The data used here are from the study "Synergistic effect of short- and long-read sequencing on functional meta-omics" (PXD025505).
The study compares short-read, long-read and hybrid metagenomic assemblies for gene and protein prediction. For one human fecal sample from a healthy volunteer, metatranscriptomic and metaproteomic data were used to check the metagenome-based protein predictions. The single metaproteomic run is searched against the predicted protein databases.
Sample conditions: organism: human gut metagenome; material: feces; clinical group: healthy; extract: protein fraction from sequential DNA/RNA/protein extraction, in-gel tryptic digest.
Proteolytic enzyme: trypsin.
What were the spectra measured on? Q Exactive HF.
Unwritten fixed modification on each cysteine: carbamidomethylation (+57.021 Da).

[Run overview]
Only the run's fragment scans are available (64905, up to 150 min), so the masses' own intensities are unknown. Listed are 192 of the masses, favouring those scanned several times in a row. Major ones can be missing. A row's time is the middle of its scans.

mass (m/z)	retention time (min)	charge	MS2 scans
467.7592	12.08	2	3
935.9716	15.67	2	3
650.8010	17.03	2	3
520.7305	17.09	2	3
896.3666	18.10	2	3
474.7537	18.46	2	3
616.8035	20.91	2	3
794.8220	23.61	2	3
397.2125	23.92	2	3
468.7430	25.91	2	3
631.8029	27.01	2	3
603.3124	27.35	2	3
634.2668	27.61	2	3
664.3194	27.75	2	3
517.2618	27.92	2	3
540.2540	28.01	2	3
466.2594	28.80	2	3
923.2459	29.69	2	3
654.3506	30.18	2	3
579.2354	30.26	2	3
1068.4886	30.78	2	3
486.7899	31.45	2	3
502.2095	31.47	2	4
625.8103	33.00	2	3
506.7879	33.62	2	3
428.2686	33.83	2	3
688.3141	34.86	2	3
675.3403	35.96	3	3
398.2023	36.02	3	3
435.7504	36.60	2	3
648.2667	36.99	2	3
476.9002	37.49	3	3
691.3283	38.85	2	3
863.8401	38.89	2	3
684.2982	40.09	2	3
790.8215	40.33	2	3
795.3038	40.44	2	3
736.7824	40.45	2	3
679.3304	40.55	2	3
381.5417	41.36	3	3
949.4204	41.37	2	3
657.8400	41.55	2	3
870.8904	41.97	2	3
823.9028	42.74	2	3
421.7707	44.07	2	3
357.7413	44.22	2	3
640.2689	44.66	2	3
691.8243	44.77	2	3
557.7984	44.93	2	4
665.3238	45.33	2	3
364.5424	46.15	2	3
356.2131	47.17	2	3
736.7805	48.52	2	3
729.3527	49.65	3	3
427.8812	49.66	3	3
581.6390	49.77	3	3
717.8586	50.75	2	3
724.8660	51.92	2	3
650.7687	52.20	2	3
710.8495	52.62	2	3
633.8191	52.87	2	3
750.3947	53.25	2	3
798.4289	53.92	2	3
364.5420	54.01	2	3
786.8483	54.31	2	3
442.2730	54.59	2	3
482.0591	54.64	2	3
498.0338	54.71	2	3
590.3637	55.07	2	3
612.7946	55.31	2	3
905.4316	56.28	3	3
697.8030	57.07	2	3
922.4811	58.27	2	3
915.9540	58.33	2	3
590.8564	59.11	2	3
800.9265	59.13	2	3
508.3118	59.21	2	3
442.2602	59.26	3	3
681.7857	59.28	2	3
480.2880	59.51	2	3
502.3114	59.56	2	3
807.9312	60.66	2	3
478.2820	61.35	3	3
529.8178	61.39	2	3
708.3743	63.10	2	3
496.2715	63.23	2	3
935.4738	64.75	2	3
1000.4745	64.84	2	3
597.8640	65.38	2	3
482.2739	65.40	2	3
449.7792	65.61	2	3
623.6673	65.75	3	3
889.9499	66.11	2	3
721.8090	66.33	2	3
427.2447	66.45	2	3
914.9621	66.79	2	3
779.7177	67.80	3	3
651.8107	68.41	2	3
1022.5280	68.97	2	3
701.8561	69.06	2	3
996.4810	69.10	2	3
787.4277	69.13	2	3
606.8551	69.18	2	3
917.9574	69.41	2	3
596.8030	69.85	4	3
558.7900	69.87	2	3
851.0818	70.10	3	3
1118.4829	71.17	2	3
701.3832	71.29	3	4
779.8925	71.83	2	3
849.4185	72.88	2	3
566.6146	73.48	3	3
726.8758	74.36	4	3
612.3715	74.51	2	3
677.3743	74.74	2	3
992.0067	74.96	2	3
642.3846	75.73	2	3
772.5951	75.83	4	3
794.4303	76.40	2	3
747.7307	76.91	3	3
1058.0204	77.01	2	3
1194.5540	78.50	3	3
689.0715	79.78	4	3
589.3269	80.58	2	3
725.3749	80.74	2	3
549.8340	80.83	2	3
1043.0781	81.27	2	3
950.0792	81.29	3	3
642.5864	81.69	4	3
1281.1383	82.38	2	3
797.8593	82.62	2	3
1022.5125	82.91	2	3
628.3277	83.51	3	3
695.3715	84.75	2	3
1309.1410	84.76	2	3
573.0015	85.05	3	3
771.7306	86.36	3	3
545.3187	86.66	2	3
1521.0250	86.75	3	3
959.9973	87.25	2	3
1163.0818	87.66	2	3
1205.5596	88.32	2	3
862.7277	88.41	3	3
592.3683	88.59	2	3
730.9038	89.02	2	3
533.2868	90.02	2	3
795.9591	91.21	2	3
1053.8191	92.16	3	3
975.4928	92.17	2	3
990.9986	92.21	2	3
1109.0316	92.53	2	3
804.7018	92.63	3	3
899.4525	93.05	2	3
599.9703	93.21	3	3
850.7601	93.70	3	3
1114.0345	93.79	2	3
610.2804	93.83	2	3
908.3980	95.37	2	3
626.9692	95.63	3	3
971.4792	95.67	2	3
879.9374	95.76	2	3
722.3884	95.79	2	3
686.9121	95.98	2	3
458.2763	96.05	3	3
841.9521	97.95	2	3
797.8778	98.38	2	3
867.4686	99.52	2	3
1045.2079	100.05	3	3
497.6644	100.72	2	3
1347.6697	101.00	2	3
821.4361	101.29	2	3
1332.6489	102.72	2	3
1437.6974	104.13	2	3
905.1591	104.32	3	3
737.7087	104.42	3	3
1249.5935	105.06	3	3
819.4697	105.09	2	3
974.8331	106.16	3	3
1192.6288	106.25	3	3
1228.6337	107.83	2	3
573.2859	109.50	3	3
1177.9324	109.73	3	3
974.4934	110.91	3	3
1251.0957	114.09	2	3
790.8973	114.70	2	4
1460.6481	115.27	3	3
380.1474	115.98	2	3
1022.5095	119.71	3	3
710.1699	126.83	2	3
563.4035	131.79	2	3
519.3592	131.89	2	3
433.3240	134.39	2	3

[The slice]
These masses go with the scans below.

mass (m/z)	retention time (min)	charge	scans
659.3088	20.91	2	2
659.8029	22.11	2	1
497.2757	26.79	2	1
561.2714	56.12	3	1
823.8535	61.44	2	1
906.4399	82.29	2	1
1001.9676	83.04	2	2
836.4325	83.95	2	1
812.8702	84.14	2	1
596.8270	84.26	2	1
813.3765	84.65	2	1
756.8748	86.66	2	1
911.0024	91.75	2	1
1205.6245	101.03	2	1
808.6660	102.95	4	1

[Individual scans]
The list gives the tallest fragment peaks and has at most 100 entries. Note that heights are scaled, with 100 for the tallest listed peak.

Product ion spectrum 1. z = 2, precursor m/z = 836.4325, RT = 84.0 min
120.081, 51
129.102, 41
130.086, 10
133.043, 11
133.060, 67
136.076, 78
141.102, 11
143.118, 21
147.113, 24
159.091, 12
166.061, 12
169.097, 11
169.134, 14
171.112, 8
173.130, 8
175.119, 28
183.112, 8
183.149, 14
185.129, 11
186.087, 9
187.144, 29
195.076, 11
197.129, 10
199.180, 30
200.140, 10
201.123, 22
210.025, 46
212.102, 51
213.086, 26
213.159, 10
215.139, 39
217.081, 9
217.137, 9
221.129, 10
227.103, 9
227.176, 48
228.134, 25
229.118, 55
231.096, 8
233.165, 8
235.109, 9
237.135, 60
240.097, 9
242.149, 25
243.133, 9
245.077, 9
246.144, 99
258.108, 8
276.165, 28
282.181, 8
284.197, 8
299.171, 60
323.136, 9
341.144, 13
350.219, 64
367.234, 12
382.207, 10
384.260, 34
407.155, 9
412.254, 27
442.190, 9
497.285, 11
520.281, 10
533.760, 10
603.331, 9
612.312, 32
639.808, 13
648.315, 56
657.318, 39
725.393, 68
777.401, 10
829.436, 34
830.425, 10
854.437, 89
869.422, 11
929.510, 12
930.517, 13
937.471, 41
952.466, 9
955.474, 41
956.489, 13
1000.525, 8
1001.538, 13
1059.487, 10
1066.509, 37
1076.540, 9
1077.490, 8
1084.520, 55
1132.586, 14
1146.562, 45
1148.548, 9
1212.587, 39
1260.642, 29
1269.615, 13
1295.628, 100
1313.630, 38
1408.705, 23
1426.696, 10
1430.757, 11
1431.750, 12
Assignment: VHLFDIETEQTILN
Est. probability: 0.99
Peak labels: 133.060 y1; 246.144 y2; 237.135 b2; 350.219 b3; 497.285 b4; 612.312 b5; 725.393 b6; 854.437 b7; 955.474 b8; 1084.520 b9; 1212.587 b10; 1313.630 b11; 657.318 b11 2+; 228.134 y2-H2O; 229.118 y2-NH3; 937.471 b8-H2O; 1066.509 b9-H2O; 533.760 b9-H2O 2+; 1295.628 b11-H2O; 648.315 b11-H2O 2+; 1408.705 b12-H2O; 187.144 TI-CO internal; 197.129 TI-H2O internal; 199.180 IL-CO internal; 213.086 ET-H2O internal; 215.139 TI internal; 227.176 IL internal; 231.096 ET internal; 240.097 EQ-H2O internal; 243.133 IE internal; 258.108 EQ internal; 120.081 Imm-F

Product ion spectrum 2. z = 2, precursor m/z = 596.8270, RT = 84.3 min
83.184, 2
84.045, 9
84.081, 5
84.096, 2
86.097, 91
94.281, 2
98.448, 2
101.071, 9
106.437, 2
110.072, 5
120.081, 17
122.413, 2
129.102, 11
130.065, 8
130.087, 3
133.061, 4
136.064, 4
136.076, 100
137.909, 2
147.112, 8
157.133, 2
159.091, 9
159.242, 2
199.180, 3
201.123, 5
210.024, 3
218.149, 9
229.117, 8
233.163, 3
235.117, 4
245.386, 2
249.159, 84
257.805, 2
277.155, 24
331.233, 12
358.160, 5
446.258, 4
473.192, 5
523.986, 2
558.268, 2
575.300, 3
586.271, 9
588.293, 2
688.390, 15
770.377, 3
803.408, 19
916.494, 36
Assignment: YLLDLEDLAK
Est. probability: 0.99
Peak labels: 147.112 y1; 218.149 y2; 331.233 y3; 446.258 y4; 575.300 y5; 688.390 y6; 803.408 y7; 916.494 y8; 277.155 b2; 129.102 y1-H2O; 130.087 y1-NH3; 201.123 y2-NH3; 249.159 a2; 229.117 LD internal; 358.160 DLE internal; 84.045 Imm-E-H2O; 84.081 Imm-K-NH3; 86.097 Imm-L/I; 136.076 Imm-Y

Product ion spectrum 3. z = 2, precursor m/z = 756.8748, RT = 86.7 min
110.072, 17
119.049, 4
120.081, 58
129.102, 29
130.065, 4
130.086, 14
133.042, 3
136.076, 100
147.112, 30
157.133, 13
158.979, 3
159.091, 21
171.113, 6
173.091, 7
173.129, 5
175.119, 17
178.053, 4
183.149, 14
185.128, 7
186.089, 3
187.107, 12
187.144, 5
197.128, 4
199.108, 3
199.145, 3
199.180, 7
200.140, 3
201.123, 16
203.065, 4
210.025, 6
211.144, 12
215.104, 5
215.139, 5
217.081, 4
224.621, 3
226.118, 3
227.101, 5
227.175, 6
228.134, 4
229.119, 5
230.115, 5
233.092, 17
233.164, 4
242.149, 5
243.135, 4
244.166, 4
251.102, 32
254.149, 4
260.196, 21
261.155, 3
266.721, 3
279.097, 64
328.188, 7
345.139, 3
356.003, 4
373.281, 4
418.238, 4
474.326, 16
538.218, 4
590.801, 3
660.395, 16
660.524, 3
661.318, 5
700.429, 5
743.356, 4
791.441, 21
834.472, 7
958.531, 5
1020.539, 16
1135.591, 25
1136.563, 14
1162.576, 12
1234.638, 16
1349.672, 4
Assignment: YDVDTQMWTILK
Est. probability: 0.99
Peak labels: 147.112 y1; 260.196 y2; 373.281 y3; 474.326 y4; 660.395 y5; 791.441 y6; 1020.539 y8; 1135.591 y9; 1234.638 y10; 1349.672 y11; 279.097 b2; 129.102 y1-H2O; 130.086 y1-NH3; 251.102 a2; 187.107 DV-CO internal; 187.144 TI-CO internal; 197.128 TI-H2O internal; 199.180 IL-CO internal; 215.104 DV internal; 215.139 TI internal; 217.081 DT internal; 227.175 IL internal; 345.139 DTQ internal; 136.076 Imm-Y; 159.091 Imm-W

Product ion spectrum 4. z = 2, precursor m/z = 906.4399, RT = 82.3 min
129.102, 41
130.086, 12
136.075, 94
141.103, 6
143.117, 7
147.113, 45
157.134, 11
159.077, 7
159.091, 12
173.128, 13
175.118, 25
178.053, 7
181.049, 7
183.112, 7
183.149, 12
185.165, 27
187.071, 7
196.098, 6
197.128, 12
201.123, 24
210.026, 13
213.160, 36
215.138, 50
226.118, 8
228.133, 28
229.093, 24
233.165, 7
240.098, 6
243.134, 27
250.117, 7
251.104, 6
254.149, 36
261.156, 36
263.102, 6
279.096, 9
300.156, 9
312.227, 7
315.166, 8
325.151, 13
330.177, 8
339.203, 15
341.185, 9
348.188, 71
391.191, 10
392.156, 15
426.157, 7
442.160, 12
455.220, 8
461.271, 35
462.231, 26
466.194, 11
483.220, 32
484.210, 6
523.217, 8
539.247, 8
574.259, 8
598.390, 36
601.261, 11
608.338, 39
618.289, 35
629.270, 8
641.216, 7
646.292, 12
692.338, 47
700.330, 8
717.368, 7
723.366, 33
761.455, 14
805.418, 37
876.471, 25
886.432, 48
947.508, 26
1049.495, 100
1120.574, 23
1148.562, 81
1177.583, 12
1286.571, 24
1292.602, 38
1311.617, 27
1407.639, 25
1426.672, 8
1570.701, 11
Assignment: ASLNNYVYYDFLSNK isolated at M+1
Est. probability: 0.98
Peak labels: 147.113 y1; 261.156 y2; 348.188 y3; 461.271 y4; 608.338 y5; 723.366 y6; 886.432 y7; 1049.495 y8; 1148.562 y9; 1311.617 y10; 159.077 b2; 129.102 y1-H2O; 130.086 y1-NH3; 330.177 y3-H2O; 1407.639 y11-H2O; 254.149 b3-H2O; 483.220 b5-NH3; 646.292 b6-NH3; 173.128 SL-CO internal; 183.112 SL-H2O internal; 201.123 SL internal; 228.133 LN internal; 229.093 NN internal; 251.104 YD-CO internal; 263.102 DF internal; 279.096 YD internal; 315.166 SLN internal; 392.156 NNY internal; 442.160 YYD internal; 462.231 FLSN internal; 539.247 YDFL internal; 136.075 Imm-Y

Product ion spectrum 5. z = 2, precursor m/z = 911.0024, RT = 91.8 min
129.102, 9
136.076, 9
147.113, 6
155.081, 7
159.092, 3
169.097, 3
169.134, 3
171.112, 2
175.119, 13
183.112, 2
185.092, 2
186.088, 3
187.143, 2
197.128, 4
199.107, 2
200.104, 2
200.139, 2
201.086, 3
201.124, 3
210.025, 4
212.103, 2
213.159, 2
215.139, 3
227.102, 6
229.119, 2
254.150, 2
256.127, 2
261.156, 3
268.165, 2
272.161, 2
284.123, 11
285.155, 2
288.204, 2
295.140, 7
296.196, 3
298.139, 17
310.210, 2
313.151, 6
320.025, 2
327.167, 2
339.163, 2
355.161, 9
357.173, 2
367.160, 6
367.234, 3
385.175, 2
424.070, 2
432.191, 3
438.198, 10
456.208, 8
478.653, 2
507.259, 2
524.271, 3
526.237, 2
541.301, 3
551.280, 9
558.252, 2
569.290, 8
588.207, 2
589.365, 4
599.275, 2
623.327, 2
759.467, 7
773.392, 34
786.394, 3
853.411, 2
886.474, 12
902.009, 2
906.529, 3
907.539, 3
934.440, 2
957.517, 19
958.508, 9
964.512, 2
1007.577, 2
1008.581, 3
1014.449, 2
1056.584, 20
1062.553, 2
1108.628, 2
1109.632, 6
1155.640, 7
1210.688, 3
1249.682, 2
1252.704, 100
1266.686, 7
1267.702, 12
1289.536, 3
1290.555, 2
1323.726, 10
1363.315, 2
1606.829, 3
Assignment: LTGPEAPVVALPSWLDR
Est. probability: 0.99
Peak labels: 175.119 y1; 773.392 y6; 886.474 y7; 957.517 y8; 1056.584 y9; 1155.640 y10; 1252.704 y11; 1323.726 y12; 1606.829 y15; 215.139 b2; 272.161 b3; 569.290 b6; 197.128 b2-H2O; 254.150 b3-H2O; 551.280 b6-H2O; 187.143 a2; 541.301 a6; 902.009 precursor-H2O 2+; 155.081 GP internal; 169.097 AP internal; 171.112 VA internal; 185.092 PS internal; 199.107 PE-CO internal; 201.086 EA internal; 201.124 LD-CO internal; 227.102 PE internal; 229.119 LD internal; 256.127 TGP internal; 268.165 APV internal; 284.123 GPE internal; 296.196 PVV internal; 298.139 PEA internal; 355.161 GPEA internal; 367.234 APVV internal; 159.092 Imm-W

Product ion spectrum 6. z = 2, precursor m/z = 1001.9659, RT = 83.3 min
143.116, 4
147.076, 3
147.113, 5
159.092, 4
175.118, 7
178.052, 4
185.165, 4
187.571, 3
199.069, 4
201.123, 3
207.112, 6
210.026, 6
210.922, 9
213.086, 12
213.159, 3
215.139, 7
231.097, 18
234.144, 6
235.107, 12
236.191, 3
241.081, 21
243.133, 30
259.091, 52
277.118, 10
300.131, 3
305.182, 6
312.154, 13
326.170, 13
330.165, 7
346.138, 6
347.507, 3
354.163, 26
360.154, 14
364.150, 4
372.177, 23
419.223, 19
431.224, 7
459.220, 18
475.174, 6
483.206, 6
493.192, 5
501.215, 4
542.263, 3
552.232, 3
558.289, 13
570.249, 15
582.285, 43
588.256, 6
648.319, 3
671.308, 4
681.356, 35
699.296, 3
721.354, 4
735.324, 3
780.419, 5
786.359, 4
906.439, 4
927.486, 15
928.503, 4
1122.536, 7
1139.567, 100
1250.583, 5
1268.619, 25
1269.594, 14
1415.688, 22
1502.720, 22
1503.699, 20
Assignment: EELESFEPDFVVYNASK
Est. probability: 0.99
Peak labels: 147.113 y1; 234.144 y2; 305.182 y3; 419.223 y4; 582.285 y5; 681.356 y6; 780.419 y7; 927.486 y8; 1139.567 y10; 1268.619 y11; 1415.688 y12; 1502.720 y13; 259.091 b2; 372.177 b3; 501.215 b4; 588.256 b5; 735.324 b6; 1122.536 y10-NH3; 1250.583 y11-H2O; 241.081 b2-H2O; 354.163 b3-H2O; 483.206 b4-H2O; 570.249 b5-H2O; 231.097 a2; 207.112 SF-CO internal; 213.086 PD internal; 215.139 EL-CO internal; 235.107 SF internal; 243.133 EL internal; 277.118 FE internal; 312.154 LES-H2O internal; 330.165 LES internal; 346.138 ESF-H2O internal; 360.154 PDF internal; 364.150 ESF internal; 459.220 PDFV internal; 493.192 ESFE internal; 558.289 PDFVV internal; 721.354 PDFVVY internal

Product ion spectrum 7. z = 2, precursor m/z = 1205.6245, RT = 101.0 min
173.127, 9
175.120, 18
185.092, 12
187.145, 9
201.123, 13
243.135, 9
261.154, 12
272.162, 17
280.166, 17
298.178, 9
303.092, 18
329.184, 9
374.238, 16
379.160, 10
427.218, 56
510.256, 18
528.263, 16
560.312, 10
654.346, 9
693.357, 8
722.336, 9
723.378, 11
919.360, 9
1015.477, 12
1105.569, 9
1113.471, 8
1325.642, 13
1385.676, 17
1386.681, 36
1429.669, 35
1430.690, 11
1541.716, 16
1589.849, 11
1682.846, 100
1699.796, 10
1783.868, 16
Assignment: SIPSIETPGVSVLDEYYWLNK
Est. probability: 0.90
Peak labels: 261.154 y2; 374.238 y3; 560.312 y4; 723.378 y5; 1015.477 y7; 1429.669 y11; 1682.846 y14; 1783.868 y15; 1105.569 y19 2+; 201.123 b2; 298.178 b3; 1113.471 y8-NH3; 1325.642 y10-NH3; 280.166 b3-H2O; 173.127 a2; 185.092 PS internal; 243.135 IE internal; 427.218 PSIE internal; 528.263 PSIET internal

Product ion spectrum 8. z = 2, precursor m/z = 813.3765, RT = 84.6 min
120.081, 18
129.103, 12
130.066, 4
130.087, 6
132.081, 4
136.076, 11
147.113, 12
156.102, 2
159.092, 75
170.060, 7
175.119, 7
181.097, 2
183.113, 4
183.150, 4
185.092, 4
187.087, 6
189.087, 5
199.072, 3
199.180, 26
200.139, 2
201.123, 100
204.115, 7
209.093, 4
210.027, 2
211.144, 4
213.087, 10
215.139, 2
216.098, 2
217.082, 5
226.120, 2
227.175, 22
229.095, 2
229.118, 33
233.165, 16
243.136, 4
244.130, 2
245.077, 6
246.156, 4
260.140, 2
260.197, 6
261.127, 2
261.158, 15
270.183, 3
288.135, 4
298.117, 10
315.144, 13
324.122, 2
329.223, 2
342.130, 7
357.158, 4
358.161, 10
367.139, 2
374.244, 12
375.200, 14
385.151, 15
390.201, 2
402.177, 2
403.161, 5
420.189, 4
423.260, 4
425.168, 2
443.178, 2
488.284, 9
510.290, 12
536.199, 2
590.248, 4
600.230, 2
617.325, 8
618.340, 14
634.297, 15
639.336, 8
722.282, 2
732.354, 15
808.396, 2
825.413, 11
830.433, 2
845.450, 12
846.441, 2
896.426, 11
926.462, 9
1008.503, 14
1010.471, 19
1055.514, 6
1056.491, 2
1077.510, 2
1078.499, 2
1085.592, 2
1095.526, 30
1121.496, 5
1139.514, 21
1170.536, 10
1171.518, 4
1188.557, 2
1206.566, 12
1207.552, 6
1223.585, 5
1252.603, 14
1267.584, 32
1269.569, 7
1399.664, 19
Assignment: DIEPDETWESYLK isolated at M+1
Est. probability: 0.99
Peak labels: 147.113 y1; 260.197 y2; 423.260 y3; 510.290 y4; 639.336 y5; 825.413 y6; 926.462 y7; 1055.514 y8; 1170.536 y9; 1267.584 y10; 634.297 y10 2+; 229.118 b2; 358.161 b3; 129.103 y1-H2O; 130.087 y1-NH3; 808.396 y6-NH3; 201.123 a2; 324.122 EPD-H2O internal; 342.130 EPD internal; 385.151 WES-H2O internal; 403.161 WES internal; 443.178 PDET internal; 136.076 Imm-Y; 159.092 Imm-W

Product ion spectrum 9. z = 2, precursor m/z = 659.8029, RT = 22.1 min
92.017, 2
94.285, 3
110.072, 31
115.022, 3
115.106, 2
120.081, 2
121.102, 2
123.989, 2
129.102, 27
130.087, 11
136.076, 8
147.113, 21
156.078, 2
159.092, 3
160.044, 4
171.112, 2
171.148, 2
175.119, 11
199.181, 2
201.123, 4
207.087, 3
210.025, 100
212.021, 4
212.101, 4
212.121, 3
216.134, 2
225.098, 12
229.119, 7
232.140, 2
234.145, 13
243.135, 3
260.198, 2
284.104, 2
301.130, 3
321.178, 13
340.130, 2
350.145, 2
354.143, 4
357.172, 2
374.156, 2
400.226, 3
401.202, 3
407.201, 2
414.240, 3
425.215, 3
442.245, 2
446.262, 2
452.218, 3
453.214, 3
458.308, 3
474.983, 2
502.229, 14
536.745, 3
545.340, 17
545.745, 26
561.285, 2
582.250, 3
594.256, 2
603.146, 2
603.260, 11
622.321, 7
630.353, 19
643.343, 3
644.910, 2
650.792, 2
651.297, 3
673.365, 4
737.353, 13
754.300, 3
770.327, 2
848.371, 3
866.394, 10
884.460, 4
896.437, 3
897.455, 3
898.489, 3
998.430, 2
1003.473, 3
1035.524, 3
Assignment: LDSHEN[Deamidated]GIMSSK
Est. probability: 0.99
Peak labels: 147.113 y1; 234.145 y2; 321.178 y3; 452.218 y4; 622.321 y6; 737.353 y7; 866.394 y8; 502.229 y9 2+; 545.745 y10 2+; 603.260 y11 2+; 229.119 b2; 453.214 b4; 582.250 b5; 754.300 b7; 998.430 b9; 129.102 y1-H2O; 130.087 y1-NH3; 216.134 y2-H2O; 536.745 y10-H2O 2+; 594.256 y11-H2O 2+; 201.123 a2; 425.215 a4; 650.792 precursor-H2O 2+; 354.143 SHE internal; 110.072 Imm-H; 651.297 precursor-H2O 2+ iso1

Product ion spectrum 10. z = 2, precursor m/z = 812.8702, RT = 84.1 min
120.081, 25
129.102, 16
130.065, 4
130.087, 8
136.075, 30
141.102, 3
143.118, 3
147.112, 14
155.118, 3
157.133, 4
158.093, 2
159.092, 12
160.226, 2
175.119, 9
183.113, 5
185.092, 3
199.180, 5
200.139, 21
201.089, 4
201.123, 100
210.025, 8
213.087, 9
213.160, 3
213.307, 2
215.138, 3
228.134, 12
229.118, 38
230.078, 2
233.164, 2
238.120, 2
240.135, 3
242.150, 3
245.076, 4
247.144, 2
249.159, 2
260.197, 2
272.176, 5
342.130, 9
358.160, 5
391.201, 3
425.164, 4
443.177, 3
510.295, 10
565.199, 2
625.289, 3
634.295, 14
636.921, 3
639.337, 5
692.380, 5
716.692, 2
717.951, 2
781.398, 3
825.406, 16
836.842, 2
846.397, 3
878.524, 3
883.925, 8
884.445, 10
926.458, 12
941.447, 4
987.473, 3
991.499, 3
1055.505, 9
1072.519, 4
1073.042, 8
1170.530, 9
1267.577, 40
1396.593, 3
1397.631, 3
Assignment: DIEPDETWESYLK
Est. probability: 0.99
Peak labels: 147.112 y1; 260.197 y2; 510.295 y4; 639.337 y5; 825.406 y6; 926.458 y7; 1055.505 y8; 1170.530 y9; 1267.577 y10; 634.295 y10 2+; 229.118 b2; 358.160 b3; 129.102 y1-H2O; 130.087 y1-NH3; 625.289 y10-H2O 2+; 201.123 a2; 185.092 PD-CO internal; 213.087 PD internal; 245.076 DE internal; 342.130 EPD internal; 443.177 PDET internal; 136.075 Imm-Y; 159.092 Imm-W

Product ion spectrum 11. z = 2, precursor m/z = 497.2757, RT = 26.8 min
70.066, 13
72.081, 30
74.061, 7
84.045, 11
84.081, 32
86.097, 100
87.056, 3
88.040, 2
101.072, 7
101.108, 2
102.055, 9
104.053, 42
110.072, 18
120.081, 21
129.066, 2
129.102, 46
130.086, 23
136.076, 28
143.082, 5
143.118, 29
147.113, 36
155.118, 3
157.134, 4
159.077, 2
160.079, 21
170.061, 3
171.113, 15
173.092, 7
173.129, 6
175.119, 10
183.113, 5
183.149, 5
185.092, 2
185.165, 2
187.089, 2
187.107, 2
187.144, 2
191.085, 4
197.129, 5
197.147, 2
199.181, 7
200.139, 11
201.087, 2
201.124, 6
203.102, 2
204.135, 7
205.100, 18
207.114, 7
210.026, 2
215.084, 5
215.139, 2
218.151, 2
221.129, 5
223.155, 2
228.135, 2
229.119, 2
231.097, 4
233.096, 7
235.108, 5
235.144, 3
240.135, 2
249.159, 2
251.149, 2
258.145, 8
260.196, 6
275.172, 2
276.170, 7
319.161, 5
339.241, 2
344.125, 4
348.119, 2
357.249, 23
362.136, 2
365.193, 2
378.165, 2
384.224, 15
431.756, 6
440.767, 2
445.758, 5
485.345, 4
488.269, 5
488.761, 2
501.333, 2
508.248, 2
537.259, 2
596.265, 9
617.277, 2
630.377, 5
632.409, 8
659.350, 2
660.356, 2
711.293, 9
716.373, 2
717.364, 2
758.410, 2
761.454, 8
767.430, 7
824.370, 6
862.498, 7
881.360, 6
Assignment: MTEFKPIK
Est. probability: 0.99
Peak labels: 147.113 y1; 260.196 y2; 357.249 y3; 485.345 y4; 632.409 y5; 761.454 y6; 862.498 y7; 431.756 y7 2+; 233.096 b2; 362.136 b3; 129.102 y1-H2O; 130.086 y1-NH3; 339.241 y3-H2O; 215.084 b2-H2O; 344.125 b3-H2O; 205.100 a2; 488.269 precursor-H2O 2+; 488.761 precursor-NH3 2+; 378.165 TEF internal; 70.066 Imm-P; 74.061 Imm-T; 84.045 Imm-E-H2O; 84.081 Imm-K-NH3; 86.097 Imm-L/I; 101.108 Imm-K; 102.055 Imm-E; 104.053 Imm-M; 120.081 Imm-F

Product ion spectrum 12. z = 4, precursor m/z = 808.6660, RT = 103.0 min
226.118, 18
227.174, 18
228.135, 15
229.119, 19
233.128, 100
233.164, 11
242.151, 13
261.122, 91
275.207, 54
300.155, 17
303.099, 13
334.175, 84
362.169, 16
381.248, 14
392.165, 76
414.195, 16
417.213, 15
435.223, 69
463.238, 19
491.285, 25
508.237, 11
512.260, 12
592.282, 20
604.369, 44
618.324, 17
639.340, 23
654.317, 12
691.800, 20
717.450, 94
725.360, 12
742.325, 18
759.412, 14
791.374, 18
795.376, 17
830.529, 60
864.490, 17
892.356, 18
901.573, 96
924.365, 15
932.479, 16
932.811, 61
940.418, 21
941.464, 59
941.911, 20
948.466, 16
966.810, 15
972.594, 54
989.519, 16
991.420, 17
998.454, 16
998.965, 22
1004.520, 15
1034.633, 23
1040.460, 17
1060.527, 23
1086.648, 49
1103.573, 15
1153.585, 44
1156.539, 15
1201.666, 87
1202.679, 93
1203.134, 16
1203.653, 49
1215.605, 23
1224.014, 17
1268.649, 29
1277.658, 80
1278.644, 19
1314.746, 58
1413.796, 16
Assignment: GYLTPYMVTDTDKM[Oxidation]VADLDNAAILITDKK
Est. probability: 0.65
Also possible: GYLTPYM[Oxidation]VTDTDKMVADLDNAAILITDKK (0.25)
Peak labels (best match): 275.207 y2; 491.285 y4; 604.369 y5; 717.450 y6; 830.529 y7; 901.573 y8; 972.594 y9; 1086.648 y10; 1201.666 y11; 1314.746 y12; 1103.573 y20 2+; 966.810 y26 3+; 1004.520 y27 3+; 334.175 b3; 435.223 b4; 417.213 b4-H2O; 300.155 ADL internal; 362.169 TPY internal; 392.165 PYM internal; 414.195 LDNA internal; 592.282 PYMVT internal; 1202.679 y11 iso1

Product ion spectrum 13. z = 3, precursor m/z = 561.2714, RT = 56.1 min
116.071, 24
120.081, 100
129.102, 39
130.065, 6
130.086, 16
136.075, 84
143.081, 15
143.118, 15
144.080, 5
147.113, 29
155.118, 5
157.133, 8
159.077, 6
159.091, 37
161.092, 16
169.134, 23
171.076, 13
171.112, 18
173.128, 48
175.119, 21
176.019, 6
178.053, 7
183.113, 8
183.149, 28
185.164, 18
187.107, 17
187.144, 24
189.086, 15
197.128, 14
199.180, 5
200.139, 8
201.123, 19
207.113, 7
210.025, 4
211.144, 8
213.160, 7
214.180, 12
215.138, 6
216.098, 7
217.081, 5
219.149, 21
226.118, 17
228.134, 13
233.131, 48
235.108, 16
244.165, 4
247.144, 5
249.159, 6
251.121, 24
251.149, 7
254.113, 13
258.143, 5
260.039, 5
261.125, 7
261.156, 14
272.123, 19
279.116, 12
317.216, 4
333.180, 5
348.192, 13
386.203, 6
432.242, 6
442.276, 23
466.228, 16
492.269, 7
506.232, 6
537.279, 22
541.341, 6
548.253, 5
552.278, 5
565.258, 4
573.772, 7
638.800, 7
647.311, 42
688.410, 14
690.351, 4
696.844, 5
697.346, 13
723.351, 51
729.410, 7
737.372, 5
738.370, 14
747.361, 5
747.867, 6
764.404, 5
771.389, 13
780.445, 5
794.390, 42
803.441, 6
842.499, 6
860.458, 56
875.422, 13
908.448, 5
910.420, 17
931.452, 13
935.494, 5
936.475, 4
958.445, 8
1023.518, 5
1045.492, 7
Assignment: STTVFTNHAWGSAFR
Est. probability: 0.90
Peak labels: 175.119 y1; 537.279 y5; 723.351 y6; 794.390 y7; 931.452 y8; 466.228 y8 2+; 1045.492 y9; 573.772 y10 2+; 647.311 y11 2+; 696.844 y12 2+; 747.361 y13 2+; 189.086 b2; 565.258 y10-NH3 2+; 638.800 y11-NH3 2+; 738.370 y13-H2O 2+; 171.076 b2-H2O; 272.123 b3-H2O; 161.092 a2; 216.098 GSA internal; 348.192 TVF internal; 120.081 Imm-F; 159.091 Imm-W; 747.867 y13 2+ iso1

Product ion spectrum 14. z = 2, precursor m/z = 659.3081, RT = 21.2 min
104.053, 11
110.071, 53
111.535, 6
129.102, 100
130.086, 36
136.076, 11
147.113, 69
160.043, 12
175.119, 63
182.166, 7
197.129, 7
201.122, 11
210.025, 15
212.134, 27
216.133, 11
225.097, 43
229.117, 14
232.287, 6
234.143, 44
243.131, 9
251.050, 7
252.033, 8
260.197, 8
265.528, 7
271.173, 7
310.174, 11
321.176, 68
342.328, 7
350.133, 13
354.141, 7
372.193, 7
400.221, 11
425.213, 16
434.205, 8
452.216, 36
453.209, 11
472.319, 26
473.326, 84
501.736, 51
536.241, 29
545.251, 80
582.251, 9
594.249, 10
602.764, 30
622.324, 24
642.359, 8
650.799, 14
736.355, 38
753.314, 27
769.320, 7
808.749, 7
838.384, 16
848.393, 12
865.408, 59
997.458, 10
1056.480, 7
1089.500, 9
Relative to scan 9, this peptide measures about 0.99 Da lighter. Recurring here: scan 9's b2, b4, b5, y1, y2, y3, y4 and y6. Moved by the same mass, divided by the ion's charge: that scan's b7 to 753.314, y7 to 736.355, y8 to 865.408, y9 2+ to 501.736, y10 2+ to 545.251.
Assignment: LDSHENGIMSSK
Est. probability: 0.99
Peak labels: 147.113 y1; 234.143 y2; 321.176 y3; 452.216 y4; 622.324 y6; 736.355 y7; 865.408 y8; 501.736 y9 2+; 1089.500 y10; 545.251 y10 2+; 602.764 y11 2+; 229.117 b2; 453.209 b4; 582.251 b5; 753.314 b7; 129.102 y1-H2O; 130.086 y1-NH3; 216.133 y2-H2O; 434.205 y4-H2O; 536.241 y10-H2O 2+; 594.249 y11-NH3 2+; 848.393 b8-H2O; 201.122 a2; 425.213 a4; 650.799 precursor-NH3 2+; 225.097 SH internal; 354.141 SHE internal; 104.053 Imm-M; 110.071 Imm-H

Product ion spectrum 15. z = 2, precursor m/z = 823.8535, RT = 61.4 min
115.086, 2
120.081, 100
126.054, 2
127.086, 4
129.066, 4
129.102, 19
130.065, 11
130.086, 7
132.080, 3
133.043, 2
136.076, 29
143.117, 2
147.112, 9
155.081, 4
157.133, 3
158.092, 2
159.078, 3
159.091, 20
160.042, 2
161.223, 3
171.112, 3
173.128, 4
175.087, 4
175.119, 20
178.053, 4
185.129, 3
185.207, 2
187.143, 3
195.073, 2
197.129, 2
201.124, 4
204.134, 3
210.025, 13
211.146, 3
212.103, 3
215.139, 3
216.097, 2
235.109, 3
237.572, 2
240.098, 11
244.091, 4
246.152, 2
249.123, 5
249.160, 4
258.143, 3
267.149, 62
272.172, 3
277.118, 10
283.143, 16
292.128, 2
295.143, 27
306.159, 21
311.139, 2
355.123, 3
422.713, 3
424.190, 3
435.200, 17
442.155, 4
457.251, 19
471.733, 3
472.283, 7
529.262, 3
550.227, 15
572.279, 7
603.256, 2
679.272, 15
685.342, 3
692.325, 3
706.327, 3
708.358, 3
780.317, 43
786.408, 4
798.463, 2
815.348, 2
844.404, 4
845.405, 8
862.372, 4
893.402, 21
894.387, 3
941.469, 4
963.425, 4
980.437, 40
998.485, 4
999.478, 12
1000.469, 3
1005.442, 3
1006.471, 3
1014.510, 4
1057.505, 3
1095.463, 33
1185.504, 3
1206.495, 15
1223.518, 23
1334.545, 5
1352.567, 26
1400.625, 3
Assignment: FFEQDSLTEDEMR
Est. probability: 0.99
Peak labels: 175.119 y1; 306.159 y2; 435.200 y3; 550.227 y4; 679.272 y5; 780.317 y6; 893.402 y7; 980.437 y8; 1095.463 y9; 1223.518 y10; 1352.567 y11; 295.143 b2; 424.190 b3; 158.092 y1-NH3; 1206.495 y10-NH3; 603.256 y10-H2O 2+; 1334.545 y11-H2O; 267.149 a2; 815.348 precursor-NH3 2+; 173.128 SL-CO internal; 187.143 LT-CO internal; 197.129 LT-H2O internal; 201.124 SL internal; 215.139 LT internal; 216.097 QD-CO internal; 244.091 QD internal; 249.123 FE-CO internal; 277.118 FE internal; 120.081 Imm-F

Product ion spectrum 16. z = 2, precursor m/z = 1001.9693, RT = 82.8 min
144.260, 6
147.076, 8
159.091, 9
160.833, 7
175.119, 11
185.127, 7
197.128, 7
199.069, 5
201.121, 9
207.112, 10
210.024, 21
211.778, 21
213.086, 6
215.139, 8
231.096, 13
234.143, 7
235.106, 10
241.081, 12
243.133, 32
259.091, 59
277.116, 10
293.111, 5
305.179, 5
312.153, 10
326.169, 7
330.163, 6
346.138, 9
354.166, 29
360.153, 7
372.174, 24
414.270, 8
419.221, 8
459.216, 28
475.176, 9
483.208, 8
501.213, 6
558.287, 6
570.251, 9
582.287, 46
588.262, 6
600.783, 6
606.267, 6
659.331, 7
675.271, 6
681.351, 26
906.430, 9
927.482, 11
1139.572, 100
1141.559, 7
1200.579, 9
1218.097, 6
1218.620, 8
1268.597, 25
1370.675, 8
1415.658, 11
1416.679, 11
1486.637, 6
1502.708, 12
Same precursor as scan 6. Recurring here: that scan's y4, y5, y6, y8, y10, y11, y12 and y13.
Assignment: EELESFEPDFVVYNASK
Est. probability: 0.99
Peak labels: 234.143 y2; 305.179 y3; 419.221 y4; 582.287 y5; 681.351 y6; 927.482 y8; 1139.572 y10; 1268.597 y11; 1415.658 y12; 1502.708 y13; 259.091 b2; 372.174 b3; 501.213 b4; 588.262 b5; 241.081 b2-H2O; 354.166 b3-H2O; 483.208 b4-H2O; 570.251 b5-H2O; 231.096 a2; 207.112 SF-CO internal; 213.086 PD internal; 215.139 EL-CO internal; 235.106 SF internal; 243.133 EL internal; 277.116 FE internal; 312.153 LES-H2O internal; 330.163 LES internal; 360.153 PDF internal; 558.287 PDFVV internal

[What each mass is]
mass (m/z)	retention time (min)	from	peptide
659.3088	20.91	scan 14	LDSHENGIMSSK
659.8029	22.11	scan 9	LDSHEN[Deamidated]GIMSSK
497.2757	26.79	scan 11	MTEFKPIK
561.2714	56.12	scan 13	STTVFTNHAWGSAFR
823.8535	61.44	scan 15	FFEQDSLTEDEMR
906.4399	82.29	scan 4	ASLNNYVYYDFLSNK isolated at M+1
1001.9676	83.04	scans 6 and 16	EELESFEPDFVVYNASK
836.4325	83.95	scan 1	VHLFDIETEQTILN
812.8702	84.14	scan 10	DIEPDETWESYLK
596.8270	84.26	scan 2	YLLDLEDLAK
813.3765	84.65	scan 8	DIEPDETWESYLK isolated at M+1
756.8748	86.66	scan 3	YDVDTQMWTILK
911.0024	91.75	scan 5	LTGPEAPVVALPSWLDR
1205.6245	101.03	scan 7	SIPSIETPGVSVLDEYYWLNK
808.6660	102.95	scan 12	GYLTPYMVTDTDKM[Oxidation]VADLDNAAILITDKK (site uncertain)